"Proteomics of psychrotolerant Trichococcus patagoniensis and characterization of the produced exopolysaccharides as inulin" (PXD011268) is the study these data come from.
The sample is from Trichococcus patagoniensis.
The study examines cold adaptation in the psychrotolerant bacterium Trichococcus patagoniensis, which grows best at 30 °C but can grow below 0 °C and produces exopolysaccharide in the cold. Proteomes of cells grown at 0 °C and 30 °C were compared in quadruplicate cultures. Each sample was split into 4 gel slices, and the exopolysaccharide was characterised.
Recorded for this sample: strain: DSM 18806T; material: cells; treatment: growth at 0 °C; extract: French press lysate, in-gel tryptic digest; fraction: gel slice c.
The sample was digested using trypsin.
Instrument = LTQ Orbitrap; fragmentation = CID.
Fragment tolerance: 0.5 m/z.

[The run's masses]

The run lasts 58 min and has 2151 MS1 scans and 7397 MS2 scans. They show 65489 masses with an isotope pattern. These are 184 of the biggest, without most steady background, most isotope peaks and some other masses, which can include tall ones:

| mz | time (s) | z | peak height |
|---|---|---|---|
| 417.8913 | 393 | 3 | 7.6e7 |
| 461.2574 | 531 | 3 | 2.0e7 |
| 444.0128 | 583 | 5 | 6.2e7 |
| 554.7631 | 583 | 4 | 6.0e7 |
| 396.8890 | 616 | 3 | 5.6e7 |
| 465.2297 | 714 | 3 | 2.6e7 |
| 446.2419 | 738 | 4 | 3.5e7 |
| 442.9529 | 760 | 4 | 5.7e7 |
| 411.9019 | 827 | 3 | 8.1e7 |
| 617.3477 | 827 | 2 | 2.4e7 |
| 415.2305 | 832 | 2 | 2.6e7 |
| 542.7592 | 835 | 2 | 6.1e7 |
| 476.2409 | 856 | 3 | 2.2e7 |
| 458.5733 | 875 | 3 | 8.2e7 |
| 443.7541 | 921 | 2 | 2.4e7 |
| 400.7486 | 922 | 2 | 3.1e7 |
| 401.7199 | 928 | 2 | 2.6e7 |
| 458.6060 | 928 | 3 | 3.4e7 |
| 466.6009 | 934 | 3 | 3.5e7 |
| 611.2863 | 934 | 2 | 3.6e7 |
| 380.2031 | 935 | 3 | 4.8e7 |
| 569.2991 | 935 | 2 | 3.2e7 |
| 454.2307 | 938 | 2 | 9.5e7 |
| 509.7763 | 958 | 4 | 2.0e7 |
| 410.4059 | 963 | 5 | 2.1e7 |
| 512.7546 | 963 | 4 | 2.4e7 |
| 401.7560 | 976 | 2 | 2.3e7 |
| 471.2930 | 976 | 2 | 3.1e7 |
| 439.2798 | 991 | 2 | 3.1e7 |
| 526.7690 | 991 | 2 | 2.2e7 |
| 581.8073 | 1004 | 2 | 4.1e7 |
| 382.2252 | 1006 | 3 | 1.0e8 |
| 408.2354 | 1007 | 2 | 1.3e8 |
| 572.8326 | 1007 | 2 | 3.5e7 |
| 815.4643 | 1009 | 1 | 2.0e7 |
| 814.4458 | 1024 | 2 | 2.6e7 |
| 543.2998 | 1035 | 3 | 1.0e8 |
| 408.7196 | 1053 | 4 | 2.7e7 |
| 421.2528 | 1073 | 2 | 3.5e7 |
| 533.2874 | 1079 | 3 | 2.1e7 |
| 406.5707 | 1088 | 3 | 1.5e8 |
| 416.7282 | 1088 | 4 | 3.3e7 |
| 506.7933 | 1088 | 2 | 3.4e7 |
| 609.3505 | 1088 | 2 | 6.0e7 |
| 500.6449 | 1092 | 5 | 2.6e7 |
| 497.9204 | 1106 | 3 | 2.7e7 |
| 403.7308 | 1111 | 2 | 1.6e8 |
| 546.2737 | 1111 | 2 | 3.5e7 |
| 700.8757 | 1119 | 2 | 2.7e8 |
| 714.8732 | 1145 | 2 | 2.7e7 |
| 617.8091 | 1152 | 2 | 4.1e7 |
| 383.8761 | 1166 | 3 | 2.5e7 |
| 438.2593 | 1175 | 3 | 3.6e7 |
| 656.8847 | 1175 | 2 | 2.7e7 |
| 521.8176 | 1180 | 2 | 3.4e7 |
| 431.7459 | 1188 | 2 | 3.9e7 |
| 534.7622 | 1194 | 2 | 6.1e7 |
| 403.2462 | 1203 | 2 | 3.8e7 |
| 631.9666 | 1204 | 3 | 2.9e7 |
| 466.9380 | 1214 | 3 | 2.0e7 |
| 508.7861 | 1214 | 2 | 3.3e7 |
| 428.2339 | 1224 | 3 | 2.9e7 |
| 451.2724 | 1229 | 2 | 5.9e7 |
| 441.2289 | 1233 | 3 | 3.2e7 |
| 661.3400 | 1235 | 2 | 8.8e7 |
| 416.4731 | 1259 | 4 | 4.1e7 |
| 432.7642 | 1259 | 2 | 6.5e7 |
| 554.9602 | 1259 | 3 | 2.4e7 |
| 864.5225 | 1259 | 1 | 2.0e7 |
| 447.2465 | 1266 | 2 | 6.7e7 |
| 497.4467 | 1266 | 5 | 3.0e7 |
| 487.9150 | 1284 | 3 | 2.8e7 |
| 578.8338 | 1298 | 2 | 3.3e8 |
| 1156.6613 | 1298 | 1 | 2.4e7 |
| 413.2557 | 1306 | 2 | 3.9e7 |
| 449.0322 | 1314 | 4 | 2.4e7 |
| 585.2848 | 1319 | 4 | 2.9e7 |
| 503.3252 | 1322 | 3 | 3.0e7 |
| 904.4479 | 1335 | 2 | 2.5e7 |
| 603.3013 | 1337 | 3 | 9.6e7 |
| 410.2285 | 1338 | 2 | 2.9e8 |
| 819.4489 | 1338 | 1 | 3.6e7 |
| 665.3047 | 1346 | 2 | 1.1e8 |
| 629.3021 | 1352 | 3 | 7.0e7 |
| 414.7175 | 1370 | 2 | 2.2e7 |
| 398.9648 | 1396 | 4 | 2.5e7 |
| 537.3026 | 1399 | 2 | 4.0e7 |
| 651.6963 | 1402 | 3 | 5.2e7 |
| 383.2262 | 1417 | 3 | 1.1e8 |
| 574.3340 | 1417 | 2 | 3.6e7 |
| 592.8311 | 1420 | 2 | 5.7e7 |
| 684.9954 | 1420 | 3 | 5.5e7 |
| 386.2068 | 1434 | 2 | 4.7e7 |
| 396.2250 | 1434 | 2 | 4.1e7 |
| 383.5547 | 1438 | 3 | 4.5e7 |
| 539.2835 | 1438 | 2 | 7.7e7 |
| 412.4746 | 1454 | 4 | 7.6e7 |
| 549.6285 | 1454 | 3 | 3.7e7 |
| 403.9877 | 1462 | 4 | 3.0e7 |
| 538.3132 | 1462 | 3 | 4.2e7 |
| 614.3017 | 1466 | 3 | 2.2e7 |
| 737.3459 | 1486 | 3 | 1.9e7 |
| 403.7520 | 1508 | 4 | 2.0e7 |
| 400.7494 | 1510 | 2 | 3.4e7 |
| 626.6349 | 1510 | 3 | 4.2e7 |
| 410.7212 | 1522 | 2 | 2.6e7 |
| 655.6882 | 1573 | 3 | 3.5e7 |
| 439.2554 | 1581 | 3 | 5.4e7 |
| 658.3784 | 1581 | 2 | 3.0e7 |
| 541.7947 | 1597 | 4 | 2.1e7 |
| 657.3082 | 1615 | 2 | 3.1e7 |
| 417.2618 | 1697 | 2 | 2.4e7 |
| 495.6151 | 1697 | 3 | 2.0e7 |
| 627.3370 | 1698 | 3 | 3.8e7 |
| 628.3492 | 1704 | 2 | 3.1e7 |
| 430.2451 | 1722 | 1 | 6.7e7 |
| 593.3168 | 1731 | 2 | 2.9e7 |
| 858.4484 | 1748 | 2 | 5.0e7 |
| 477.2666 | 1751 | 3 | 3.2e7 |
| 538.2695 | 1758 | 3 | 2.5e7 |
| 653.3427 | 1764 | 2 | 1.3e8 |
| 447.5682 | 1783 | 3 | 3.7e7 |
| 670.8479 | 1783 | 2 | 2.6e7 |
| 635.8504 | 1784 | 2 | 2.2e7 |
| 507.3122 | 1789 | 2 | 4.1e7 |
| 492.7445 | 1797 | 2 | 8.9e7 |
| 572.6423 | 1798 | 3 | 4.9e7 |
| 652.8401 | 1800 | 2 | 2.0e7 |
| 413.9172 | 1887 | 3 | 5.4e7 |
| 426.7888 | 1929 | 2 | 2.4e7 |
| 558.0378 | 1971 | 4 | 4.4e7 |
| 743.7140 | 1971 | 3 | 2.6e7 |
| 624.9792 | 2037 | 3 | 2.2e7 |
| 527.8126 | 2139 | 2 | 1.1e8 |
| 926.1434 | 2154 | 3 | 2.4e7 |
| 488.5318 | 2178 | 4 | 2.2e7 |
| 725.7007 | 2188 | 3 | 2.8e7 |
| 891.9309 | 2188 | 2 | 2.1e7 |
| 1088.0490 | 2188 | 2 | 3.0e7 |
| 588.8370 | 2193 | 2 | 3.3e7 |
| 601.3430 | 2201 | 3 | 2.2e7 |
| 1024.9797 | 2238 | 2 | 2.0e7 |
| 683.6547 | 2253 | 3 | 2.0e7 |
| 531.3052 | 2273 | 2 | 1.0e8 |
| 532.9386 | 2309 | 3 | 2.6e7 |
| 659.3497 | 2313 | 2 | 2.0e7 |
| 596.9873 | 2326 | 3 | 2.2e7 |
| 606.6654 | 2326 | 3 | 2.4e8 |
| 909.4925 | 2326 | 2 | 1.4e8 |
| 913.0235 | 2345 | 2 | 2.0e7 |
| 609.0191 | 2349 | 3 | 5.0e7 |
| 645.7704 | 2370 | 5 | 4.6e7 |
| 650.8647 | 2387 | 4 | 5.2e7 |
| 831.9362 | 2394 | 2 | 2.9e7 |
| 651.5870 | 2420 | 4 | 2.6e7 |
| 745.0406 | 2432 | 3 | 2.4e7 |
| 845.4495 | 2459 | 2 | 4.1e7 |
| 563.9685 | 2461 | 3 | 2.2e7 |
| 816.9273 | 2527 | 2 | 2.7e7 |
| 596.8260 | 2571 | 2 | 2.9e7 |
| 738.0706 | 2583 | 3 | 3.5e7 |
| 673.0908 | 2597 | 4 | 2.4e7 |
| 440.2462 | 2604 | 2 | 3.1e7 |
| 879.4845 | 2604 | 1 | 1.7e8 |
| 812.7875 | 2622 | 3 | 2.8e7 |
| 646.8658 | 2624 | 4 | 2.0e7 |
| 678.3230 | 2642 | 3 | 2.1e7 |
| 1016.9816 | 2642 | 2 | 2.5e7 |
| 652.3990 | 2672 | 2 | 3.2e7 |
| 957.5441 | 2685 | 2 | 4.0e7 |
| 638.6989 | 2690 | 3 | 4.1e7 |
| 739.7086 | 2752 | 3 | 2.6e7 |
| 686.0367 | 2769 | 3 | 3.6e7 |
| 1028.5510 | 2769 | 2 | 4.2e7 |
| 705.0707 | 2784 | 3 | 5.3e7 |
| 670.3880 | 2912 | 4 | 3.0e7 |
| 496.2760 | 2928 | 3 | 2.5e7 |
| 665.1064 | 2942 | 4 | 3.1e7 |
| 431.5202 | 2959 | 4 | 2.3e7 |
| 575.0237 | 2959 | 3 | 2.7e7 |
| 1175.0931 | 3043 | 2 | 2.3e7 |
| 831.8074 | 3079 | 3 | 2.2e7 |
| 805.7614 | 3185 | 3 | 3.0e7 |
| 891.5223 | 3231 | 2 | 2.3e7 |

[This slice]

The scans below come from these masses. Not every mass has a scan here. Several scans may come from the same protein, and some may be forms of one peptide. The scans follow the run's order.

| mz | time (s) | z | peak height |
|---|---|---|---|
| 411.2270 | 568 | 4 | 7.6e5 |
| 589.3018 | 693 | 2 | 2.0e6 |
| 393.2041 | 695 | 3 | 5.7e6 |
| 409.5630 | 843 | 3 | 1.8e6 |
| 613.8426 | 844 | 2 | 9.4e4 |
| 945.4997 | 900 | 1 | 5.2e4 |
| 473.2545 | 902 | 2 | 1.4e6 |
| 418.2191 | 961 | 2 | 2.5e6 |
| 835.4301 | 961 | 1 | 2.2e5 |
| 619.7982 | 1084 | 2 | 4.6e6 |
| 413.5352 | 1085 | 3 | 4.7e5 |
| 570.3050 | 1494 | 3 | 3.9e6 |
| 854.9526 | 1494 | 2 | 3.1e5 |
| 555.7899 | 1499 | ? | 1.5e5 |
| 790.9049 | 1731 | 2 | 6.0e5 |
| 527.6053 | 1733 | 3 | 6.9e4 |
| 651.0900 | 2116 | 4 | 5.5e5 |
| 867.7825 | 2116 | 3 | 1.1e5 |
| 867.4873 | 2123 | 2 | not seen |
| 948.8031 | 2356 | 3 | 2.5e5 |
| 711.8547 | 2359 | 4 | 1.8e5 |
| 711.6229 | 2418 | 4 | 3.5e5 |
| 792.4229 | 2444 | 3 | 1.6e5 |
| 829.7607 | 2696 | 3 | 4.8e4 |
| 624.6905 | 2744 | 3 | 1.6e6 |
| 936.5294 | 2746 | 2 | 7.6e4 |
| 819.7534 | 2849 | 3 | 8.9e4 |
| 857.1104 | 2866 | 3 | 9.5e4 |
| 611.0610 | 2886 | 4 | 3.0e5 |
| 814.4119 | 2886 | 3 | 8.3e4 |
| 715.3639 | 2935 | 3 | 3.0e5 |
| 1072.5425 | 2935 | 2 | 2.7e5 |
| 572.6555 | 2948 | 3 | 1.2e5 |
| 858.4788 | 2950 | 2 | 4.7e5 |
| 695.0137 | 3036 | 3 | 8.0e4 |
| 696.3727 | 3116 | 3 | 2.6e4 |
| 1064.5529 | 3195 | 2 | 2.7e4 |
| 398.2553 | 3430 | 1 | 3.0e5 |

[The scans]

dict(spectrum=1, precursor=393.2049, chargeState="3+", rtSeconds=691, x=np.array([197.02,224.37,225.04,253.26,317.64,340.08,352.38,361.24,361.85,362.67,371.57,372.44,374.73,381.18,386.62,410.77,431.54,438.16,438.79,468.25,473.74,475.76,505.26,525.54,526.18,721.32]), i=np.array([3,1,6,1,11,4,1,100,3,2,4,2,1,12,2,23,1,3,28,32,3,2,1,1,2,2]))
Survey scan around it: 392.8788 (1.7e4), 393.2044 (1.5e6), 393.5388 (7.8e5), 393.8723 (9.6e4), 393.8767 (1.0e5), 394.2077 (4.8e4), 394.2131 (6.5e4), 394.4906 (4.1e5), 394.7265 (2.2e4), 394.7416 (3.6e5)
Candidate peptides: {"ELDVSETKEK": 0.99}
Source protein: Putative N6-adenine-specific DNA methylase (C8U37_10954, A0A2T5IKE1)
Interpreted peaks:
225.04  b2-H2O
317.64  y5²⁺
340.08  b3-H2O
361.24  y6²⁺
410.77  y7²⁺
468.25  y8²⁺

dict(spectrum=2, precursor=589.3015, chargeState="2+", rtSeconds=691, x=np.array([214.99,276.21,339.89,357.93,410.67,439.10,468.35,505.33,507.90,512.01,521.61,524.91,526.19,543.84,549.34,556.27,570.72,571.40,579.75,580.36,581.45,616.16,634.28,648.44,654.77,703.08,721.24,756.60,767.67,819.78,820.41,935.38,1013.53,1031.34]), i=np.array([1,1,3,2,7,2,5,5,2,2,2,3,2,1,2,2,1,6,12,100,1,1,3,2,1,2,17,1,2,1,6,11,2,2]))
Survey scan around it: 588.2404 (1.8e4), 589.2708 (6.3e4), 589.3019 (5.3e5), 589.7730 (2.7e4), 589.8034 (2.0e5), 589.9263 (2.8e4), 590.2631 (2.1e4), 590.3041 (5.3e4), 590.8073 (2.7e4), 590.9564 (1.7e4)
Candidate peptides: {"ELDVSETKEK": 0.99}
Source protein: Putative N6-adenine-specific DNA methylase (C8U37_10954, A0A2T5IKE1)
Interpreted peaks:
339.89  b3-H2O
410.67  y7²⁺
439.10  b4-H2O
468.35  y8²⁺
505.33  y4
524.91  y9²⁺
580.36  p-H2O²⁺
634.28  y5
721.24  y6
820.41  y7
935.38  y8
1031.34  b9

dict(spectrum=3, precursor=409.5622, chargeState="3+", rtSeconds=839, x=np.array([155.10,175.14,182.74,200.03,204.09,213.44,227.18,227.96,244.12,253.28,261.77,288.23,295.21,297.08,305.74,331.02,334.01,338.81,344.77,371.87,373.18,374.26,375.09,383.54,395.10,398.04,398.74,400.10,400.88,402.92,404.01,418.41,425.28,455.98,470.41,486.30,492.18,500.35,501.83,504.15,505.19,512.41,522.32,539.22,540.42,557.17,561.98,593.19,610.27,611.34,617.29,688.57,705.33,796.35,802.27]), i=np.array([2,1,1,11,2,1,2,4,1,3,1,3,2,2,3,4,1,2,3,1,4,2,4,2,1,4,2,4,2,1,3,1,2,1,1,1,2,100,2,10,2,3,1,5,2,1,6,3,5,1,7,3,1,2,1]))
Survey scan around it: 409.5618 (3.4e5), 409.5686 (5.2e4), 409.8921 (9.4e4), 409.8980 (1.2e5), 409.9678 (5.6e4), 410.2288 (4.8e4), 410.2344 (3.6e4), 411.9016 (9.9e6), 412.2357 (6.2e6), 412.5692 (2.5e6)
Candidate peptides: {"SRPYIANHLR": 0.90}
Source protein: Chromosome segregation DNA-binding protein (C8U37_11311, A0A2T5IIF8)
Interpreted peaks:
288.23  y2
305.74  y5²⁺
344.77  b6²⁺
492.18  y8²⁺
504.15  b4
505.19  b4 iso1
539.22  y4
540.42  y4 iso1
610.27  y5
611.34  y5 iso1
617.29  b5

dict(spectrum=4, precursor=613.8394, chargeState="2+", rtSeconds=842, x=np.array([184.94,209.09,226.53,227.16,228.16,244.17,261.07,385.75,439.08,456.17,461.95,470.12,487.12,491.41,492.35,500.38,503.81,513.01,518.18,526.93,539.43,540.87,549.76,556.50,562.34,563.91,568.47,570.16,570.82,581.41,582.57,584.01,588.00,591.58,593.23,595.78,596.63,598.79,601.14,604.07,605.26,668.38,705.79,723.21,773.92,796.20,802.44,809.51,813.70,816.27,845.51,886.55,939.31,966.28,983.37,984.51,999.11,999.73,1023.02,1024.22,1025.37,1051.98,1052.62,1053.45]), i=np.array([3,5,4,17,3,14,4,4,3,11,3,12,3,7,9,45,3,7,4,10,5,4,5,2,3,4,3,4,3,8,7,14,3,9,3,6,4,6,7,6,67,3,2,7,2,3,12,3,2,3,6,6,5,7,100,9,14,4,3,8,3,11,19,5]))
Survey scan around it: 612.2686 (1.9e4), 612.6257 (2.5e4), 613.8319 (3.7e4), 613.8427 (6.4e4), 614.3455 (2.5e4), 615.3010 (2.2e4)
Candidate peptides: {"SRPYIANHLR": 0.90}
Source protein: Chromosome segregation DNA-binding protein (C8U37_11311, A0A2T5IIF8)
Interpreted peaks:
227.16  b2-NH3
244.17  b2
492.35  y8²⁺
526.93  b9²⁺
539.43  y4
605.26  p-H2O²⁺
802.44  b7
886.55  y7
983.37  y8
984.51  y8 iso1
1052.62  b9
1053.45  b9 iso1

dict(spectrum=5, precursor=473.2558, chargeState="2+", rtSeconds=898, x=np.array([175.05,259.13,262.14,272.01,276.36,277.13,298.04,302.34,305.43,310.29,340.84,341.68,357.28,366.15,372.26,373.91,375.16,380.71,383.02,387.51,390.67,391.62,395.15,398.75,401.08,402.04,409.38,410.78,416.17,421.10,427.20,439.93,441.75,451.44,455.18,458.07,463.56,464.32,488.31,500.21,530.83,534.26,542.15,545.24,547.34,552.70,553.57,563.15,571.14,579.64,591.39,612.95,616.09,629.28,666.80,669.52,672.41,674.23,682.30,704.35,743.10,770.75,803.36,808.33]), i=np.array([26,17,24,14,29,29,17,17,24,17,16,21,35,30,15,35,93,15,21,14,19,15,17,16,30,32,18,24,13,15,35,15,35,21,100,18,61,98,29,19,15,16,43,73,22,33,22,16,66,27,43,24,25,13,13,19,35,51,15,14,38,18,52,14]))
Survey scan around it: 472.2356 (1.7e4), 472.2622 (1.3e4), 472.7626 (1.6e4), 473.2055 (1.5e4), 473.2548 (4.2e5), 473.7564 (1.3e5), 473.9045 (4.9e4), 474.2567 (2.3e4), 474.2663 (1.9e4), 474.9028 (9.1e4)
Candidate peptides: {"AAEEGITVR": 0.99}
Source protein: Chromosome segregation DNA-binding protein (C8U37_11311, A0A2T5IIF8)
Interpreted peaks:
175.05  y1
272.01  b3
375.16  y3
383.02  b4-H2O
401.08  b4
458.07  b5
464.32  p-H2O²⁺
488.31  y4
545.24  y5
571.14  b6
674.23  y6
803.36  y7

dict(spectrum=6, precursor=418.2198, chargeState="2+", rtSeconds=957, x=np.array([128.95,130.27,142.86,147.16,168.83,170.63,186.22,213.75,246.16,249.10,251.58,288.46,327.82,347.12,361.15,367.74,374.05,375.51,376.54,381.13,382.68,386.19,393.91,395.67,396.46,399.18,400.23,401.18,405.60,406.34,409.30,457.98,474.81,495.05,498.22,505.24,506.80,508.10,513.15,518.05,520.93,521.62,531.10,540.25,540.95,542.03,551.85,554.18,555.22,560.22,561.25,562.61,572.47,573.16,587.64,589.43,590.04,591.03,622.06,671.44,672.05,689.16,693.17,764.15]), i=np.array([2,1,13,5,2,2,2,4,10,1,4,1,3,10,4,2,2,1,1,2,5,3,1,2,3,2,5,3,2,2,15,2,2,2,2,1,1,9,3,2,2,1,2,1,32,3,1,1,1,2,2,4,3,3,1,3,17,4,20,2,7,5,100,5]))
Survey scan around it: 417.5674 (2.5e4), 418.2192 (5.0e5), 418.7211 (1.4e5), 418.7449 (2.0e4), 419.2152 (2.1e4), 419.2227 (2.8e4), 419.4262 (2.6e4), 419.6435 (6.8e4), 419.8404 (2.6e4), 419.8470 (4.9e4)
Candidate peptides: {"AAANFDVK": 0.99}
Source protein: Putative N6-adenine-specific DNA methylase (C8U37_10954, A0A2T5IKE1)
Interpreted peaks:
142.86  b2
213.75  b3
246.16  y2
327.82  b4
347.12  y6²⁺
361.15  y3
382.68  y7²⁺
409.30  p-H2O²⁺
508.10  y4
573.16  b6-NH3
590.04  b6
591.03  b6 iso1
622.06  y5
672.05  b7-NH3
689.16  b7
693.17  y6
764.15  y7

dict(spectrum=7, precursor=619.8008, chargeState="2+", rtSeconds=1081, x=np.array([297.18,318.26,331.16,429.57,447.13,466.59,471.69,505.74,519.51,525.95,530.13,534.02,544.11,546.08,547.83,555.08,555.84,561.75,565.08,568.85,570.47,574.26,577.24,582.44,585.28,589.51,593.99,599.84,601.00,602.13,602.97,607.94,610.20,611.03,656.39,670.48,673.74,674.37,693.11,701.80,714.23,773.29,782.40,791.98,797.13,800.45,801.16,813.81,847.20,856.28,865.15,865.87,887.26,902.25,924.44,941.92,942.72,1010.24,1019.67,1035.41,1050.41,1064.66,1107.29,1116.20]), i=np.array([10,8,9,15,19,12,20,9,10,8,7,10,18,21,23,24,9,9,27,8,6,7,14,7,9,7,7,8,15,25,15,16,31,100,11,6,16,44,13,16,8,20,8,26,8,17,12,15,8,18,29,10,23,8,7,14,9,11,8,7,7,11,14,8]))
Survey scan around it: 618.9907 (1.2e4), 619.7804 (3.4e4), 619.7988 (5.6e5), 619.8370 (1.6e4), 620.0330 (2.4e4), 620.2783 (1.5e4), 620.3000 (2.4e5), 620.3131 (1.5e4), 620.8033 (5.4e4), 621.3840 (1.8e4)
Candidate peptides: {"MGYNVQVENGK": 0.99}
Source protein: Putative N6-adenine-specific DNA methylase (C8U37_10954, A0A2T5IKE1)
Interpreted peaks:
318.26  y3
447.13  y4
546.08  y5
565.08  b5
611.03  p-H2O²⁺
674.37  y6
693.11  b6
773.29  y7
887.26  y8
1035.41  b9
1050.41  y9
1107.29  y10

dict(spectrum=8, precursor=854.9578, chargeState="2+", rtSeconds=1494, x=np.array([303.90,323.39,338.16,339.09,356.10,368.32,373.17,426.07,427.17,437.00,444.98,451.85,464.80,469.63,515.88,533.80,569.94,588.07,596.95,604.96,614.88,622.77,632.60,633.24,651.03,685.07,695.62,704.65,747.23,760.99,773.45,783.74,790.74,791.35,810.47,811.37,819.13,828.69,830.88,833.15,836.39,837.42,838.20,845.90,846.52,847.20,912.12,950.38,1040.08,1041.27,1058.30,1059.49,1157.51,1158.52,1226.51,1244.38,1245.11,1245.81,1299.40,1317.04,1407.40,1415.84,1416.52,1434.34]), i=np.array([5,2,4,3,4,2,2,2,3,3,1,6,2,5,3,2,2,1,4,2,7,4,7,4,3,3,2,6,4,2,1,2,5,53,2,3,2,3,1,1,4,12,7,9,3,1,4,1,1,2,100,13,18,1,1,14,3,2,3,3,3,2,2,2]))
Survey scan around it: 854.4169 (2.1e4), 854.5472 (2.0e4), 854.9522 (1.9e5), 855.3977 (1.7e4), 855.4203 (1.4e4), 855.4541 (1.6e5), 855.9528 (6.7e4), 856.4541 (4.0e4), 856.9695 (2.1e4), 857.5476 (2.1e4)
Candidate peptides: {"STLYSVPDC(+57.02)QAIVKK": 0.99}
Source protein: Putative N6-adenine-specific DNA methylase (C8U37_10954, A0A2T5IKE1)
Interpreted peaks:
356.10  y3-H2O
437.00  a4
622.77  y11²⁺
633.24  b6-H2O
651.03  b6
811.37  y14²⁺
845.90  p-H2O²⁺
1058.30  y9
1059.49  y9 iso1
1157.51  y10
1158.52  y10 iso1
1244.38  y11
1407.40  y12
1434.34  b13

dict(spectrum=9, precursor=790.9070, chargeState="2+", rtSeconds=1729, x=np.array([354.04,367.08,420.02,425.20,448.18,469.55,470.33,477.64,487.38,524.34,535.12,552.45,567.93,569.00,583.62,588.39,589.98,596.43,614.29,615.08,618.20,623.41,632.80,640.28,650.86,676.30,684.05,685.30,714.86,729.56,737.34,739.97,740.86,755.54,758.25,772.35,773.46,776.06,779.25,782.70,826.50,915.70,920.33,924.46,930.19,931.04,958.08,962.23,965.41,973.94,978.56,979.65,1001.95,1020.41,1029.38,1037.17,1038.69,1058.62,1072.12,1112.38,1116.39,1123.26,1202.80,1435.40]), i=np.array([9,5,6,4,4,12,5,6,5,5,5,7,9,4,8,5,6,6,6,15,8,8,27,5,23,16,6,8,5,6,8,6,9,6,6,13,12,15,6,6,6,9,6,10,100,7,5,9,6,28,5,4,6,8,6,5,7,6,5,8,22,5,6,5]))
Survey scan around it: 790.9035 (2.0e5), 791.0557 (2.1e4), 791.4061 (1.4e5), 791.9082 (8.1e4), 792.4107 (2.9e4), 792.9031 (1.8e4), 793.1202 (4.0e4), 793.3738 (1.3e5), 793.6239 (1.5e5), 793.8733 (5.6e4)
Compared with scan 8, this peptide measures about 128.10 Da lighter. The peaks in common include that scan's b6. Shifted by that mass: scan 8's y9 to 930.19 (y8 here), y10 to 1029.38 (y9 here), y11 to 1116.39 (y10 here).
Candidate peptides: {"STLYSVPDC(+57.02)QAIVK": 0.90}
Source protein: Putative N6-adenine-specific DNA methylase (C8U37_10954, A0A2T5IKE1)
Interpreted peaks:
640.28  y11²⁺
650.86  b6
930.19  y8
931.04  y8 iso1
1029.38  y9
1116.39  y10

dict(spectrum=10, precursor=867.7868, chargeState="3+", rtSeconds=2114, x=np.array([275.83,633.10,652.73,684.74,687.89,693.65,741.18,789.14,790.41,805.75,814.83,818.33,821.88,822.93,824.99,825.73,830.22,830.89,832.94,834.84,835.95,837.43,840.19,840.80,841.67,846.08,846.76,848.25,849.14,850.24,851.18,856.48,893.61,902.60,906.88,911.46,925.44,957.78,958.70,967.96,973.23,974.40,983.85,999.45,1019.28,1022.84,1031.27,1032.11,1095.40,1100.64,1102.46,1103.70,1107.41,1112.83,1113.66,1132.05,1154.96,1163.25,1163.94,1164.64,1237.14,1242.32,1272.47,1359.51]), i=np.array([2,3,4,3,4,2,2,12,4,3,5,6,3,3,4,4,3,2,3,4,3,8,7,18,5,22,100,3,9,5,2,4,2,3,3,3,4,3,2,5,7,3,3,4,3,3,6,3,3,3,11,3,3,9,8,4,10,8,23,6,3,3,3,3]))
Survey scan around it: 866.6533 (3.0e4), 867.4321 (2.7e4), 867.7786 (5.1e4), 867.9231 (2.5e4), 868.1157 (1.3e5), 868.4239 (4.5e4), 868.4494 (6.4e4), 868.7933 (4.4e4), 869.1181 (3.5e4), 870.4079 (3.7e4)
Candidate peptides: {"M(+15.99)KTYQLM(+15.99)ATAASGIEAITGNELKK": 0.99}
Source protein: Putative N6-adenine-specific DNA methylase (C8U37_10954, A0A2T5IKE1)
Interpreted peaks:
275.83  b2
693.65  b13²⁺
789.14  y7
814.83  b15²⁺
837.43  y17²⁺
906.88  b17²⁺
973.23  y9
974.40  y9 iso1
1031.27  y20²⁺
1102.46  y10
1107.41  b21²⁺
1112.83  y21²⁺
1154.96  b22-H2O²⁺ or y22-NH3²⁺
1163.25  y22²⁺
1242.32  b11
1272.47  y12
1359.51  y13

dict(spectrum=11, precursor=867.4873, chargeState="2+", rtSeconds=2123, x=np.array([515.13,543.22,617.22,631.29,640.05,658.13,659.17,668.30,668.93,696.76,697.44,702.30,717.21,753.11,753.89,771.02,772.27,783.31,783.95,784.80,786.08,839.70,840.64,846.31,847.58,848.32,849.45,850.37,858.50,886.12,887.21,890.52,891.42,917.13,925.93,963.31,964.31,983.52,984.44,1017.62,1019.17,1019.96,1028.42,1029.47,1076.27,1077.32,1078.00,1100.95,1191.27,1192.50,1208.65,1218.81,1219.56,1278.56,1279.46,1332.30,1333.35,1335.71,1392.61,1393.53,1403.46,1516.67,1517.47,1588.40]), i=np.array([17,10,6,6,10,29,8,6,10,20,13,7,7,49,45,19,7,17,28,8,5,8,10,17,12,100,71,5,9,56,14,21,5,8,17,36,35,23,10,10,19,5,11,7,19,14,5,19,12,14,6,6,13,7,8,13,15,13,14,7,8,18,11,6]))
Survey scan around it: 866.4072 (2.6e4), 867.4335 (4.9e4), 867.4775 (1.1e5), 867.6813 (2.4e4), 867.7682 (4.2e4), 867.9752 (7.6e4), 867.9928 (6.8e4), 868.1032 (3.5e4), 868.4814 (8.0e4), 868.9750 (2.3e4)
Candidate peptides: {"LDIGGSDIDPHVIAIAK": 0.90}
Source protein: Putative N6-adenine-specific DNA methylase (C8U37_10954, A0A2T5IKE1)
Interpreted peaks:
515.13  y5
543.22  b6
640.05  b7-H2O
658.13  b7
659.17  b7 iso1
668.30  y13²⁺
696.76  y14²⁺
702.30  b14²⁺
753.11  y15²⁺ or b8-H2O
771.02  b8
848.32  y8
858.50  p-H2O²⁺
886.12  b9
887.21  b9 iso1
963.31  y9
1076.27  y10
1077.32  y10 iso1
1191.27  y11 or a12
1219.56  b12
1278.56  y12
1332.30  b13
1335.71  y13
1392.61  y14
1393.53  y14 iso1
1403.46  b14
1516.67  b15
1517.47  b15 iso1

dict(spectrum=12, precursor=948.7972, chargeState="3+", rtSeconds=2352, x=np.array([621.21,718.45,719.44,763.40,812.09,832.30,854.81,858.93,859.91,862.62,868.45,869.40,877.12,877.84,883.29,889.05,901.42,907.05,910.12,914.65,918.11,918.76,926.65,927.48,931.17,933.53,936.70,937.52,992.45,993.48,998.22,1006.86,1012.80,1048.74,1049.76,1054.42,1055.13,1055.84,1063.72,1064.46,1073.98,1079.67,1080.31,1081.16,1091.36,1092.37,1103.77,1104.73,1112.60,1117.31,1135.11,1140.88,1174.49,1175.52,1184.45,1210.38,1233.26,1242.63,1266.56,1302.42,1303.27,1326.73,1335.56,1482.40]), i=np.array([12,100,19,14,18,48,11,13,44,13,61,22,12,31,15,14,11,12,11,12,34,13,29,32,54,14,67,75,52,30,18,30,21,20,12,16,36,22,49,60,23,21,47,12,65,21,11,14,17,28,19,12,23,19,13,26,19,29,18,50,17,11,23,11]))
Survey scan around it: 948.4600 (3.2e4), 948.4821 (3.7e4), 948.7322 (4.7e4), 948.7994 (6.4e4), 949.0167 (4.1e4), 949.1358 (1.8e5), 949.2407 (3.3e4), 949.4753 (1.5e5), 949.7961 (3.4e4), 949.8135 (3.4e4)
Candidate peptides: {"QLALADFTTTKEYGTIVC(+57.02)NPPYGER": 0.90}
Source protein: Putative N6-adenine-specific DNA methylase (C8U37_10954, A0A2T5IKE1)
Interpreted peaks:
621.21  y5
718.45  y6
719.44  y6 iso1
763.40  y13²⁺
812.09  b15-H2O²⁺
832.30  y7
868.45  y23³⁺ or b16-H2O²⁺
877.84  b16²⁺
918.11  b17-H2O²⁺
927.48  b17²⁺
933.53  y16-H2O²⁺ or a9
992.45  y8
993.48  y8 iso1
1006.86  b18²⁺
1055.13  b19-H2O²⁺
1064.46  b19²⁺
1091.36  y9
1092.37  y9 iso1
1112.60  b20²⁺
1117.31  y19²⁺
1174.49  y20²⁺
1210.38  y21²⁺
1242.63  b22²⁺
1266.56  y22²⁺
1302.42  y23²⁺
1326.73  b24-H2O²⁺
1335.56  b24²⁺

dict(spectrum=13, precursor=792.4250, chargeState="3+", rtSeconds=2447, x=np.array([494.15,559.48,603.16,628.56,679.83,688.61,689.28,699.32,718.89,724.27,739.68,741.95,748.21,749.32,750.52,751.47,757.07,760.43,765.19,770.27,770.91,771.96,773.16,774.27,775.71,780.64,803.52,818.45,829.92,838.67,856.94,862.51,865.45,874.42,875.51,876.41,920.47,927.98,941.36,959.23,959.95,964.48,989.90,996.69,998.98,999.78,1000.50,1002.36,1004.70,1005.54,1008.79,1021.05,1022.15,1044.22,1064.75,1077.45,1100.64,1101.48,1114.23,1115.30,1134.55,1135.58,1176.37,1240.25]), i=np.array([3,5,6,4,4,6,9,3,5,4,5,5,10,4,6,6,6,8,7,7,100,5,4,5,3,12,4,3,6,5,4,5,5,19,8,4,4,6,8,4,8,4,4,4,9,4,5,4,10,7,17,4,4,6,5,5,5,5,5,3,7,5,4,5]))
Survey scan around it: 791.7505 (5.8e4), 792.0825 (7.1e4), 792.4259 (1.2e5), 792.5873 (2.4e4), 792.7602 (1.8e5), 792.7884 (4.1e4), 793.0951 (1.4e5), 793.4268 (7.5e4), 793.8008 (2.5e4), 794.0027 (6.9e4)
Candidate peptides: {"IHQFSIMAAPTTSQYAGIVALR": 0.99}
Source protein: Aminotransferase (C8U37_103100, A0A2T5IPG3)
Interpreted peaks:
628.56  y6
689.28  y13²⁺
699.32  y7
862.51  y8
874.42  b16²⁺
959.95  b18²⁺
998.98  y19²⁺
1008.79  b19²⁺

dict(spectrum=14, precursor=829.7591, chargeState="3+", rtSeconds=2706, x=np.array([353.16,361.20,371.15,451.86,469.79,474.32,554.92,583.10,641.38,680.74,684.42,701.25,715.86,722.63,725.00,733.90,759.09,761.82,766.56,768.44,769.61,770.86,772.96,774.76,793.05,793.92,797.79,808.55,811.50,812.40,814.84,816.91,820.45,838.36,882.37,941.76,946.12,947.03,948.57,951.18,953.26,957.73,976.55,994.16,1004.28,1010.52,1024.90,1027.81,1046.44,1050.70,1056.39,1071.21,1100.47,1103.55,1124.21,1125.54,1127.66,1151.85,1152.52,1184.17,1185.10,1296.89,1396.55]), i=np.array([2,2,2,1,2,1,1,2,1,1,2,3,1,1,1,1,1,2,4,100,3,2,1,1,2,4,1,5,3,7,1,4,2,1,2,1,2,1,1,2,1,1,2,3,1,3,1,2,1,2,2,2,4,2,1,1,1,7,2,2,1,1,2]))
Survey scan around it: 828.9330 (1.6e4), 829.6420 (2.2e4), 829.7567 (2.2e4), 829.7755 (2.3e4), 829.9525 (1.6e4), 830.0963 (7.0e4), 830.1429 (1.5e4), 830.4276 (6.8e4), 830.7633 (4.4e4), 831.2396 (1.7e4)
Candidate peptides: {"ALPWEQILPM(+15.99)DAEFPVSGKSQK": 0.90}
Source protein: Putative N6-adenine-specific DNA methylase (C8U37_10954, A0A2T5IKE1)
Interpreted peaks:
768.44  y20³⁺
812.40  y8-H2O
1010.52  y18²⁺
1152.52  y20²⁺

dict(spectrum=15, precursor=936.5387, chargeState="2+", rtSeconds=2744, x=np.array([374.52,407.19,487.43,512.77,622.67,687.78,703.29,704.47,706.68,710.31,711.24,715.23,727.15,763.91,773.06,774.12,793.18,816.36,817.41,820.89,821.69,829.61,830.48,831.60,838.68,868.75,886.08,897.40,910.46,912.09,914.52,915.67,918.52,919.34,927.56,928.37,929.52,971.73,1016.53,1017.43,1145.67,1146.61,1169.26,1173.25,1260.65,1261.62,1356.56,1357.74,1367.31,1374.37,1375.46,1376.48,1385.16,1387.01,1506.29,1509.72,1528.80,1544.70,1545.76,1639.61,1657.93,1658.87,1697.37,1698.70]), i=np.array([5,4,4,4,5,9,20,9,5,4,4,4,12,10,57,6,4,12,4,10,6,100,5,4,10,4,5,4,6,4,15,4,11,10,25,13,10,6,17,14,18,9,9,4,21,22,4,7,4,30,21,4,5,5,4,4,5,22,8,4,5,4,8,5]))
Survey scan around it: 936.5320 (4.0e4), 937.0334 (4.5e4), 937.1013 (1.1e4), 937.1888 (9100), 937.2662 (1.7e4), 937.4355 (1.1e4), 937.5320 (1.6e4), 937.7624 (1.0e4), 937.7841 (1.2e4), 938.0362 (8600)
Candidate peptides: {"TLLGLNDESLISELAKR": 0.90}
Source protein: Chromosome segregation DNA-binding protein (C8U37_11311, A0A2T5IIF8)
Interpreted peaks:
487.43  y4
687.78  y12²⁺
703.29  y6
704.47  y6 iso1
710.31  b7-NH3
727.15  b7
763.91  y14-H2O²⁺
773.06  y14²⁺
816.36  y7
817.41  y7 iso1
829.61  y15²⁺
886.08  y16²⁺
927.56  p-H2O²⁺
1016.53  y9
1145.67  y10
1146.61  y10 iso1
1260.65  y11
1356.56  y12-H2O
1374.37  y12
1375.46  y12 iso1
1544.70  y14
1545.76  y14 iso1
1657.93  y15
1658.87  y15 iso1

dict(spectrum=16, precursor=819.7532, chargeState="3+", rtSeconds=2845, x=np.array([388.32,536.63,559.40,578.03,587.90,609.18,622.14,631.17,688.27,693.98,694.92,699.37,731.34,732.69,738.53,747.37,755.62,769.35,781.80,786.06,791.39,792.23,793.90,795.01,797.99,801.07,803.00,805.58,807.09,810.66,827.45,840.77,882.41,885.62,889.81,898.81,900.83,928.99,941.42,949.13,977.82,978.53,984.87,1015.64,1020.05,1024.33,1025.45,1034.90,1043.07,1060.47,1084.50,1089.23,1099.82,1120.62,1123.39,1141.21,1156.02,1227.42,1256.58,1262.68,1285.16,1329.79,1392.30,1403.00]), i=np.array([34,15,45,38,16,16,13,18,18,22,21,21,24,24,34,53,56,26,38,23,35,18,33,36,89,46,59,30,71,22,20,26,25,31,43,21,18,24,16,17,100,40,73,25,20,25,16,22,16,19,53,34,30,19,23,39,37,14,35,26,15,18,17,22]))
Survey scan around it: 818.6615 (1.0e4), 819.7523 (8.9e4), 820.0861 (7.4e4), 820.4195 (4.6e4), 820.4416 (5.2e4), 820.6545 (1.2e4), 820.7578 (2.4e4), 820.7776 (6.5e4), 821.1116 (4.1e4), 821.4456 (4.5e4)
Candidate peptides: {"M(+15.99)KTYQLMATAASGIEAITGNELK": 0.55, "MKTYQLM(+15.99)ATAASGIEAITGNELK": 0.25, "anything else": 0.20}
The fragments leave the site open.
Source protein: Putative N6-adenine-specific DNA methylase (C8U37_10954, A0A2T5IKE1)
Interpreted peaks (first sequence):
781.80  b6
807.09  b15²⁺
1099.82  b21²⁺
1156.02  y22²⁺ or b10

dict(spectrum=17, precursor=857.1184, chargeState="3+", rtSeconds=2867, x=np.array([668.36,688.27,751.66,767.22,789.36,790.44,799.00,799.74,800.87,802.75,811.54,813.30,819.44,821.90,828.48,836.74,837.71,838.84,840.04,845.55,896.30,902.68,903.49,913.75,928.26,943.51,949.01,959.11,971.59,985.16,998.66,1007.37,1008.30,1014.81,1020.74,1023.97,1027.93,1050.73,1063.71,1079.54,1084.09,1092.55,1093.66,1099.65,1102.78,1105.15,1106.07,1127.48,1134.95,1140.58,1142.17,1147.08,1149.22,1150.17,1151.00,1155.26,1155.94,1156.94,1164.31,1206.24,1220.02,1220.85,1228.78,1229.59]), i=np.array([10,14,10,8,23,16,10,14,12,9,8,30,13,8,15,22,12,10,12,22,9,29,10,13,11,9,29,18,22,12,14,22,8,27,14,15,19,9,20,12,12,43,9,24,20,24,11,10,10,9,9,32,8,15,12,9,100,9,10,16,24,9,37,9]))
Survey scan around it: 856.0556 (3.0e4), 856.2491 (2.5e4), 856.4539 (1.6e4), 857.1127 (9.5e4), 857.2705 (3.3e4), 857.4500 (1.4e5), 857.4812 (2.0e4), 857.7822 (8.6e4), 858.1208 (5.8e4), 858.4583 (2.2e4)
Candidate peptides: {"MKTYQLMATAASGIEAITGNELKK": 0.99}
Source protein: Putative N6-adenine-specific DNA methylase (C8U37_10954, A0A2T5IKE1)
Interpreted peaks:
751.66  y15²⁺
799.00  b15²⁺
902.68  y8
903.49  y8 iso1
1102.78  y10
1105.15  y21²⁺
1155.94  y22²⁺
1220.02  y23²⁺

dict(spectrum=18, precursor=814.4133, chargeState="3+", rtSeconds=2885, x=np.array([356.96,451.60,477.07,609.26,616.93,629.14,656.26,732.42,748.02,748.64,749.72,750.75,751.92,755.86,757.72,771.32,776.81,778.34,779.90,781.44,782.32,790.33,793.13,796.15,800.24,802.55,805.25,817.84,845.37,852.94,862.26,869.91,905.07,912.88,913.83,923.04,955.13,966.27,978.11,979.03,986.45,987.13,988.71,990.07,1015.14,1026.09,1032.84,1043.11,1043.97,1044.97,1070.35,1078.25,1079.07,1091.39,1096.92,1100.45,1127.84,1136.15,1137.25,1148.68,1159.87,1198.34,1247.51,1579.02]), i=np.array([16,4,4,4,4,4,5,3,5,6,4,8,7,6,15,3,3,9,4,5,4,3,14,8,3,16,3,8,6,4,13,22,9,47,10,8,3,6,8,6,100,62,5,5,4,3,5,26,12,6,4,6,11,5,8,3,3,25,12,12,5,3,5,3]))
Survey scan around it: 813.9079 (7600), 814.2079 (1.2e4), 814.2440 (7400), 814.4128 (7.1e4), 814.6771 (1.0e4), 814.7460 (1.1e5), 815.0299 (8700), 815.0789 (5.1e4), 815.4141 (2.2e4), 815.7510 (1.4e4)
Candidate peptides: {"GIDALFSNFEDIEKIDEKTEK": 0.99}
Source protein: Chromosome segregation DNA-binding protein (C8U37_11311, A0A2T5IIF8)
Interpreted peaks:
356.96  b4
616.93  y10²⁺
732.42  y6-NH3
757.72  y19³⁺
845.37  y7-NH3
862.26  y7
869.91  y14²⁺
912.88  y15²⁺
986.45  y16²⁺
1043.11  y17²⁺
1136.15  y19²⁺

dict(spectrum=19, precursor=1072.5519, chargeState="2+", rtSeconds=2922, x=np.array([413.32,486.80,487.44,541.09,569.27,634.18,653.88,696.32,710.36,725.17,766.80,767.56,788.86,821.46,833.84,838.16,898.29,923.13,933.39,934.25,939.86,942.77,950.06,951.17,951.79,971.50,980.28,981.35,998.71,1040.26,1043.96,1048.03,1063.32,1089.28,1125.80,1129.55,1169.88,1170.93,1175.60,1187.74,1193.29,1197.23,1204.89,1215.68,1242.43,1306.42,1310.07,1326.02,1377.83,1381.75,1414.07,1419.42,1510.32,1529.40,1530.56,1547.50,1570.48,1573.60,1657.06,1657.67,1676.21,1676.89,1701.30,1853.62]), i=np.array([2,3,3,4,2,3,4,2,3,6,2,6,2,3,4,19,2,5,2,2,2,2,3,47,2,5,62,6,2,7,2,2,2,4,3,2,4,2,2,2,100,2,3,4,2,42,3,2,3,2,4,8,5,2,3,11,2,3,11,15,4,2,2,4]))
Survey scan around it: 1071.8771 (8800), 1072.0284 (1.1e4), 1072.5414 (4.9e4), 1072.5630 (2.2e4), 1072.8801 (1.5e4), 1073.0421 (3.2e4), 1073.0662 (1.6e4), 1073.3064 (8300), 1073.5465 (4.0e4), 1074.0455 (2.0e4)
Candidate peptides: {"ALPWEQILPM(+15.99)DAEFPVSGK": 0.99}
Source protein: Putative N6-adenine-specific DNA methylase (C8U37_10954, A0A2T5IKE1)
Interpreted peaks:
634.18  y6
710.36  y13²⁺
725.17  b6
838.16  b7
933.39  b8-H2O
951.17  b8
980.28  y17²⁺
1063.32  p-H2O²⁺
1193.29  y11
1306.42  y12
1419.42  y13
1510.32  b13
1530.56  y14-NH3
1547.50  y14
1657.67  b14
1853.62  b16

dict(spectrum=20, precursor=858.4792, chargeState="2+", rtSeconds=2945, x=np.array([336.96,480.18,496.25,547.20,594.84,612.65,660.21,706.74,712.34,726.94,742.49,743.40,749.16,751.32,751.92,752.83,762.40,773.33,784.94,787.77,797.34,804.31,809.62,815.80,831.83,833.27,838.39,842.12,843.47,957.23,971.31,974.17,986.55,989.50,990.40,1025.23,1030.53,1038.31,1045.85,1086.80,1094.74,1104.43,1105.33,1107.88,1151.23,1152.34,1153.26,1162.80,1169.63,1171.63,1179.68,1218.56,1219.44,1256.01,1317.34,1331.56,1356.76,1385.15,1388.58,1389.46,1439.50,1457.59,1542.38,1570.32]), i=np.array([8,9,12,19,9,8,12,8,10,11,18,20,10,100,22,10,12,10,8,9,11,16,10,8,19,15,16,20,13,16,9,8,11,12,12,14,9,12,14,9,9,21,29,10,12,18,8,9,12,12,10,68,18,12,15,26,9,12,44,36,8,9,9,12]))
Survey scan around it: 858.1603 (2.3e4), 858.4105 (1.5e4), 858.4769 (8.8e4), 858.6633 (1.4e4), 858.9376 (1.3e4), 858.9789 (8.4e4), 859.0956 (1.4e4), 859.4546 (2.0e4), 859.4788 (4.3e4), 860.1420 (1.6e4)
Compared with scan 15, this peptide measures about 156.12 Da lighter. Moved by the same mass: that scan's y6 to 547.20 (y5 here), y7 to 660.21 (y6 here), y10 to 989.50 (y9 here), y11 to 1104.43 (y10 here), y12 to 1218.56 (y11 here).
Candidate peptides: {"TLLGLNDESLISELAK": 0.99}
Source protein: Chromosome segregation DNA-binding protein (C8U37_11311, A0A2T5IIF8)
Interpreted peaks:
480.18  b5-H2O
547.20  y5
660.21  y6
751.32  y14²⁺
773.33  y7
838.39  b8-H2O
989.50  y9
1104.43  y10
1169.63  b11
1218.56  y11
1219.44  y11 iso1
1331.56  y12
1388.58  y13
1389.46  y13 iso1

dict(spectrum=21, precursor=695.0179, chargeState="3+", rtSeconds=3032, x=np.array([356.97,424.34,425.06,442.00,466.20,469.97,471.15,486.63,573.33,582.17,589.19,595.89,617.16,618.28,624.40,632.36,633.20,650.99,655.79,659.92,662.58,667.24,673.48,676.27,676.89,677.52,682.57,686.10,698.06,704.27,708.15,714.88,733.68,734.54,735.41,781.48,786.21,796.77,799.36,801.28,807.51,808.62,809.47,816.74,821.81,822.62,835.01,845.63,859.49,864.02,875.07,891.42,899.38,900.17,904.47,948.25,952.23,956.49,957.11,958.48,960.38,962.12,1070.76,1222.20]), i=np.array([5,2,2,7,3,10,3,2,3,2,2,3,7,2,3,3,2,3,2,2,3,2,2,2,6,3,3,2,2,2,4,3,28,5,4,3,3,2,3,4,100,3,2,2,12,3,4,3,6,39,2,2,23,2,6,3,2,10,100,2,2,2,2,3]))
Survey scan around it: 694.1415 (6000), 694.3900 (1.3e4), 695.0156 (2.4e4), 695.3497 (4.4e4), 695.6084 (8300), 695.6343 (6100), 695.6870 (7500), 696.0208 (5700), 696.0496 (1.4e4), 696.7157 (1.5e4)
Against scan 18, this peptide measures about 358.19 Da lighter. Shared peaks include scan 18's b4. Moved by the same mass, divided by the ion's charge: that scan's y15²⁺ to 733.68 (y12²⁺ here), y16²⁺ to 807.51 (y13²⁺ here), y17²⁺ to 864.02 (y14²⁺ here), y19²⁺ to 957.11 (y16²⁺ here).
Candidate peptides: {"GIDALFSNFEDIEKIDEK": 0.99}
Source protein: Chromosome segregation DNA-binding protein (C8U37_11311, A0A2T5IIF8)
Interpreted peaks:
356.97  b4
469.97  b5
471.15  b5 iso1
617.16  b6
618.28  b6 iso1
733.68  y12²⁺
801.28  b8-NH3
807.51  y13²⁺
864.02  y14²⁺
899.38  y15²⁺
904.47  b16²⁺
957.11  y16²⁺

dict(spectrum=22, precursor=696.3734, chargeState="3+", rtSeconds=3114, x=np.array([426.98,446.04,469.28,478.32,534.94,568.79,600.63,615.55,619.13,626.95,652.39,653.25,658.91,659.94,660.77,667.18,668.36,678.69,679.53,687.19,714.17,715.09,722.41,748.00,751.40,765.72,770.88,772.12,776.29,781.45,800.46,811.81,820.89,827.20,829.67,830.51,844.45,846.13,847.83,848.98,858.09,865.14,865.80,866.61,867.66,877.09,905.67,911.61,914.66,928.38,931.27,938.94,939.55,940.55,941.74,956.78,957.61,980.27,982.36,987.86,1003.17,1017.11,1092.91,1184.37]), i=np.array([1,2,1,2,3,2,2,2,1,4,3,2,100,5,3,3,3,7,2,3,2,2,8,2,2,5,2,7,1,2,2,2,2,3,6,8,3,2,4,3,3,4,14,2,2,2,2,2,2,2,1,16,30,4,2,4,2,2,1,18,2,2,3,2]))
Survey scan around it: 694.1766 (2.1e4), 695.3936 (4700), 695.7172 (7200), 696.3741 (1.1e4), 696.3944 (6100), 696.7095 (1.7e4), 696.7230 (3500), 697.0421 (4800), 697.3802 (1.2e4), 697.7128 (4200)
Candidate peptides: {"IPFAESEEVLQEAIDRIK": 0.99}
Source protein: Aminotransferase (C8U37_10385, A0A2T5IPI4)
Interpreted peaks:
658.91  y17³⁺
844.45  y7
865.80  y15²⁺
914.66  b16²⁺
938.94  y16²⁺
987.86  y17²⁺

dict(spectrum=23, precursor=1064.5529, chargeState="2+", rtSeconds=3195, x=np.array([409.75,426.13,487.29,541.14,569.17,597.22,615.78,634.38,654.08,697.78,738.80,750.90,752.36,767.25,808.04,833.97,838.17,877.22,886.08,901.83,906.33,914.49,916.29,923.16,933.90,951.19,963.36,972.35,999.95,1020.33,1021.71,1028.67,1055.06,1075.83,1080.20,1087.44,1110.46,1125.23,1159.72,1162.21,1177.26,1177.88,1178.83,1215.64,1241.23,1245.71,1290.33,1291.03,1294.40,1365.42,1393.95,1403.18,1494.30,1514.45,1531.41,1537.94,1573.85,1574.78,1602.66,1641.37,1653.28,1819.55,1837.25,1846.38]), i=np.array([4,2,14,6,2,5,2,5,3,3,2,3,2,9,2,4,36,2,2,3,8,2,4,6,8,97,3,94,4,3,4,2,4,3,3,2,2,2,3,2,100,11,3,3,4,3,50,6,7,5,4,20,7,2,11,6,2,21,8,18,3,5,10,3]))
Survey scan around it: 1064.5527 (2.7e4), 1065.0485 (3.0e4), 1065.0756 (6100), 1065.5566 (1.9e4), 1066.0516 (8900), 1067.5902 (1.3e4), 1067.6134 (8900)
Compared with scan 19, the neutral mass is about 16.00 Da lighter. Shared peaks include scan 19's b7 and b8. Moved by the same mass: scan 19's b13 to 1494.30, b14 to 1641.37, y11 to 1177.26, y12 to 1290.33, y14 to 1531.41.
Candidate peptides: {"ALPWEQILPMDAEFPVSGK": 0.99}
Source protein: Putative N6-adenine-specific DNA methylase (C8U37_10954, A0A2T5IKE1)
Interpreted peaks:
487.29  y5
569.17  a5
597.22  b5
838.17  b7
923.16  a8
951.19  b8
972.35  y17²⁺
1080.20  y10
1162.21  b10-NH3
1177.26  y11
1290.33  y12
1294.40  b11
1365.42  b12
1494.30  b13
1514.45  y14-NH3
1531.41  y14
1641.37  b14
1819.55  b16-H2O

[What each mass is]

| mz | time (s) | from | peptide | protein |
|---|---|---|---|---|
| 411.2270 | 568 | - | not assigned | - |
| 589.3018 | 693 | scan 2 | ELDVSETKEK | Putative N6-adenine-specific DNA methylase (A0A2T5IKE1) |
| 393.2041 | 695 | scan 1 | ELDVSETKEK | Putative N6-adenine-specific DNA methylase (A0A2T5IKE1) |
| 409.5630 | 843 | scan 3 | SRPYIANHLR | Chromosome segregation DNA-binding protein (A0A2T5IIF8) |
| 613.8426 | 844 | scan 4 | SRPYIANHLR | Chromosome segregation DNA-binding protein (A0A2T5IIF8) |
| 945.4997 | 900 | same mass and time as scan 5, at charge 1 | AAEEGITVR | Chromosome segregation DNA-binding protein (A0A2T5IIF8) |
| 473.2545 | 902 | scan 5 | AAEEGITVR | Chromosome segregation DNA-binding protein (A0A2T5IIF8) |
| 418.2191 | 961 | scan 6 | AAANFDVK | Putative N6-adenine-specific DNA methylase (A0A2T5IKE1) |
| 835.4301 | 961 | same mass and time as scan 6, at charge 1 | AAANFDVK | Putative N6-adenine-specific DNA methylase (A0A2T5IKE1) |
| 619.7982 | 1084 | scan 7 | MGYNVQVENGK | Putative N6-adenine-specific DNA methylase (A0A2T5IKE1) |
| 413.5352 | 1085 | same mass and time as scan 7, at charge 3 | MGYNVQVENGK | Putative N6-adenine-specific DNA methylase (A0A2T5IKE1) |
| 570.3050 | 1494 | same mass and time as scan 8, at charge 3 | STLYSVPDC(+57.02)QAIVKK | Putative N6-adenine-specific DNA methylase (A0A2T5IKE1) |
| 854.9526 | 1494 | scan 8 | STLYSVPDC(+57.02)QAIVKK | Putative N6-adenine-specific DNA methylase (A0A2T5IKE1) |
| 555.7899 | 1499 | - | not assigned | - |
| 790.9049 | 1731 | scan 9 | STLYSVPDC(+57.02)QAIVK | Putative N6-adenine-specific DNA methylase (A0A2T5IKE1) |
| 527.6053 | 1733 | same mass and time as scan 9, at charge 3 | STLYSVPDC(+57.02)QAIVK | Putative N6-adenine-specific DNA methylase (A0A2T5IKE1) |
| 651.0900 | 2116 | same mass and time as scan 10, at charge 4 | M(+15.99)KTYQLM(+15.99)ATAASGIEAITGNELKK | Putative N6-adenine-specific DNA methylase (A0A2T5IKE1) |
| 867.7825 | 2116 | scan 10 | M(+15.99)KTYQLM(+15.99)ATAASGIEAITGNELKK | Putative N6-adenine-specific DNA methylase (A0A2T5IKE1) |
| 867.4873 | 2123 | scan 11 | LDIGGSDIDPHVIAIAK | Putative N6-adenine-specific DNA methylase (A0A2T5IKE1) |
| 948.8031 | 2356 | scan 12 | QLALADFTTTKEYGTIVC(+57.02)NPPYGER | Putative N6-adenine-specific DNA methylase (A0A2T5IKE1) |
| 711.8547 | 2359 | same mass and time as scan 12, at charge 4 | QLALADFTTTKEYGTIVC(+57.02)NPPYGER | Putative N6-adenine-specific DNA methylase (A0A2T5IKE1) |
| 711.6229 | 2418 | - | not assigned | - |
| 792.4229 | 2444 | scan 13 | IHQFSIMAAPTTSQYAGIVALR | Aminotransferase (A0A2T5IPG3) |
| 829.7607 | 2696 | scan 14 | ALPWEQILPM(+15.99)DAEFPVSGKSQK | Putative N6-adenine-specific DNA methylase (A0A2T5IKE1) |
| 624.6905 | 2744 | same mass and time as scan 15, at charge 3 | TLLGLNDESLISELAKR | Chromosome segregation DNA-binding protein (A0A2T5IIF8) |
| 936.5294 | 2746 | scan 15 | TLLGLNDESLISELAKR | Chromosome segregation DNA-binding protein (A0A2T5IIF8) |
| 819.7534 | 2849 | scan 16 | M(+15.99)KTYQLMATAASGIEAITGNELK (site uncertain) | Putative N6-adenine-specific DNA methylase (A0A2T5IKE1) |
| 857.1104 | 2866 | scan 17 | MKTYQLMATAASGIEAITGNELKK | Putative N6-adenine-specific DNA methylase (A0A2T5IKE1) |
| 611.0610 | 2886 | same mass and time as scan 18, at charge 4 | GIDALFSNFEDIEKIDEKTEK | Chromosome segregation DNA-binding protein (A0A2T5IIF8) |
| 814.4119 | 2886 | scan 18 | GIDALFSNFEDIEKIDEKTEK | Chromosome segregation DNA-binding protein (A0A2T5IIF8) |
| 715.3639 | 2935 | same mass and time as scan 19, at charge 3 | ALPWEQILPM(+15.99)DAEFPVSGK | Putative N6-adenine-specific DNA methylase (A0A2T5IKE1) |
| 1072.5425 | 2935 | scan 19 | ALPWEQILPM(+15.99)DAEFPVSGK | Putative N6-adenine-specific DNA methylase (A0A2T5IKE1) |
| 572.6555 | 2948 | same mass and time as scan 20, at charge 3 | TLLGLNDESLISELAK | Chromosome segregation DNA-binding protein (A0A2T5IIF8) |
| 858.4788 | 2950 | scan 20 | TLLGLNDESLISELAK | Chromosome segregation DNA-binding protein (A0A2T5IIF8) |
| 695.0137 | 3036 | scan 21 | GIDALFSNFEDIEKIDEK | Chromosome segregation DNA-binding protein (A0A2T5IIF8) |
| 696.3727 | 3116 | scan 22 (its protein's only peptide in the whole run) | IPFAESEEVLQEAIDRIK | Aminotransferase (A0A2T5IPI4) (rests on one peptide) |
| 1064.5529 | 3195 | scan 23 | ALPWEQILPMDAEFPVSGK | Putative N6-adenine-specific DNA methylase (A0A2T5IKE1) |
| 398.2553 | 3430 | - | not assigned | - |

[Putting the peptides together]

- Scans 1, 2, 6, 7, 8, 9, 10, 11, 12, 14, 16, 17, 19 and 23: 11 peptides of Putative N6-adenine-specific DNA methylase (C8U37_10954, A0A2T5IKE1). These scans cover residues 1-35, 79-115, 245-269, 285-309 and 381-390 of its 390 residues.
- Scans 3, 4, 5, 15, 18, 20 and 21: 6 peptides of Chromosome segregation DNA-binding protein (C8U37_11311, A0A2T5IIF8). These scans cover residues 12-32, 159-168 and 192-217 of its 297 residues.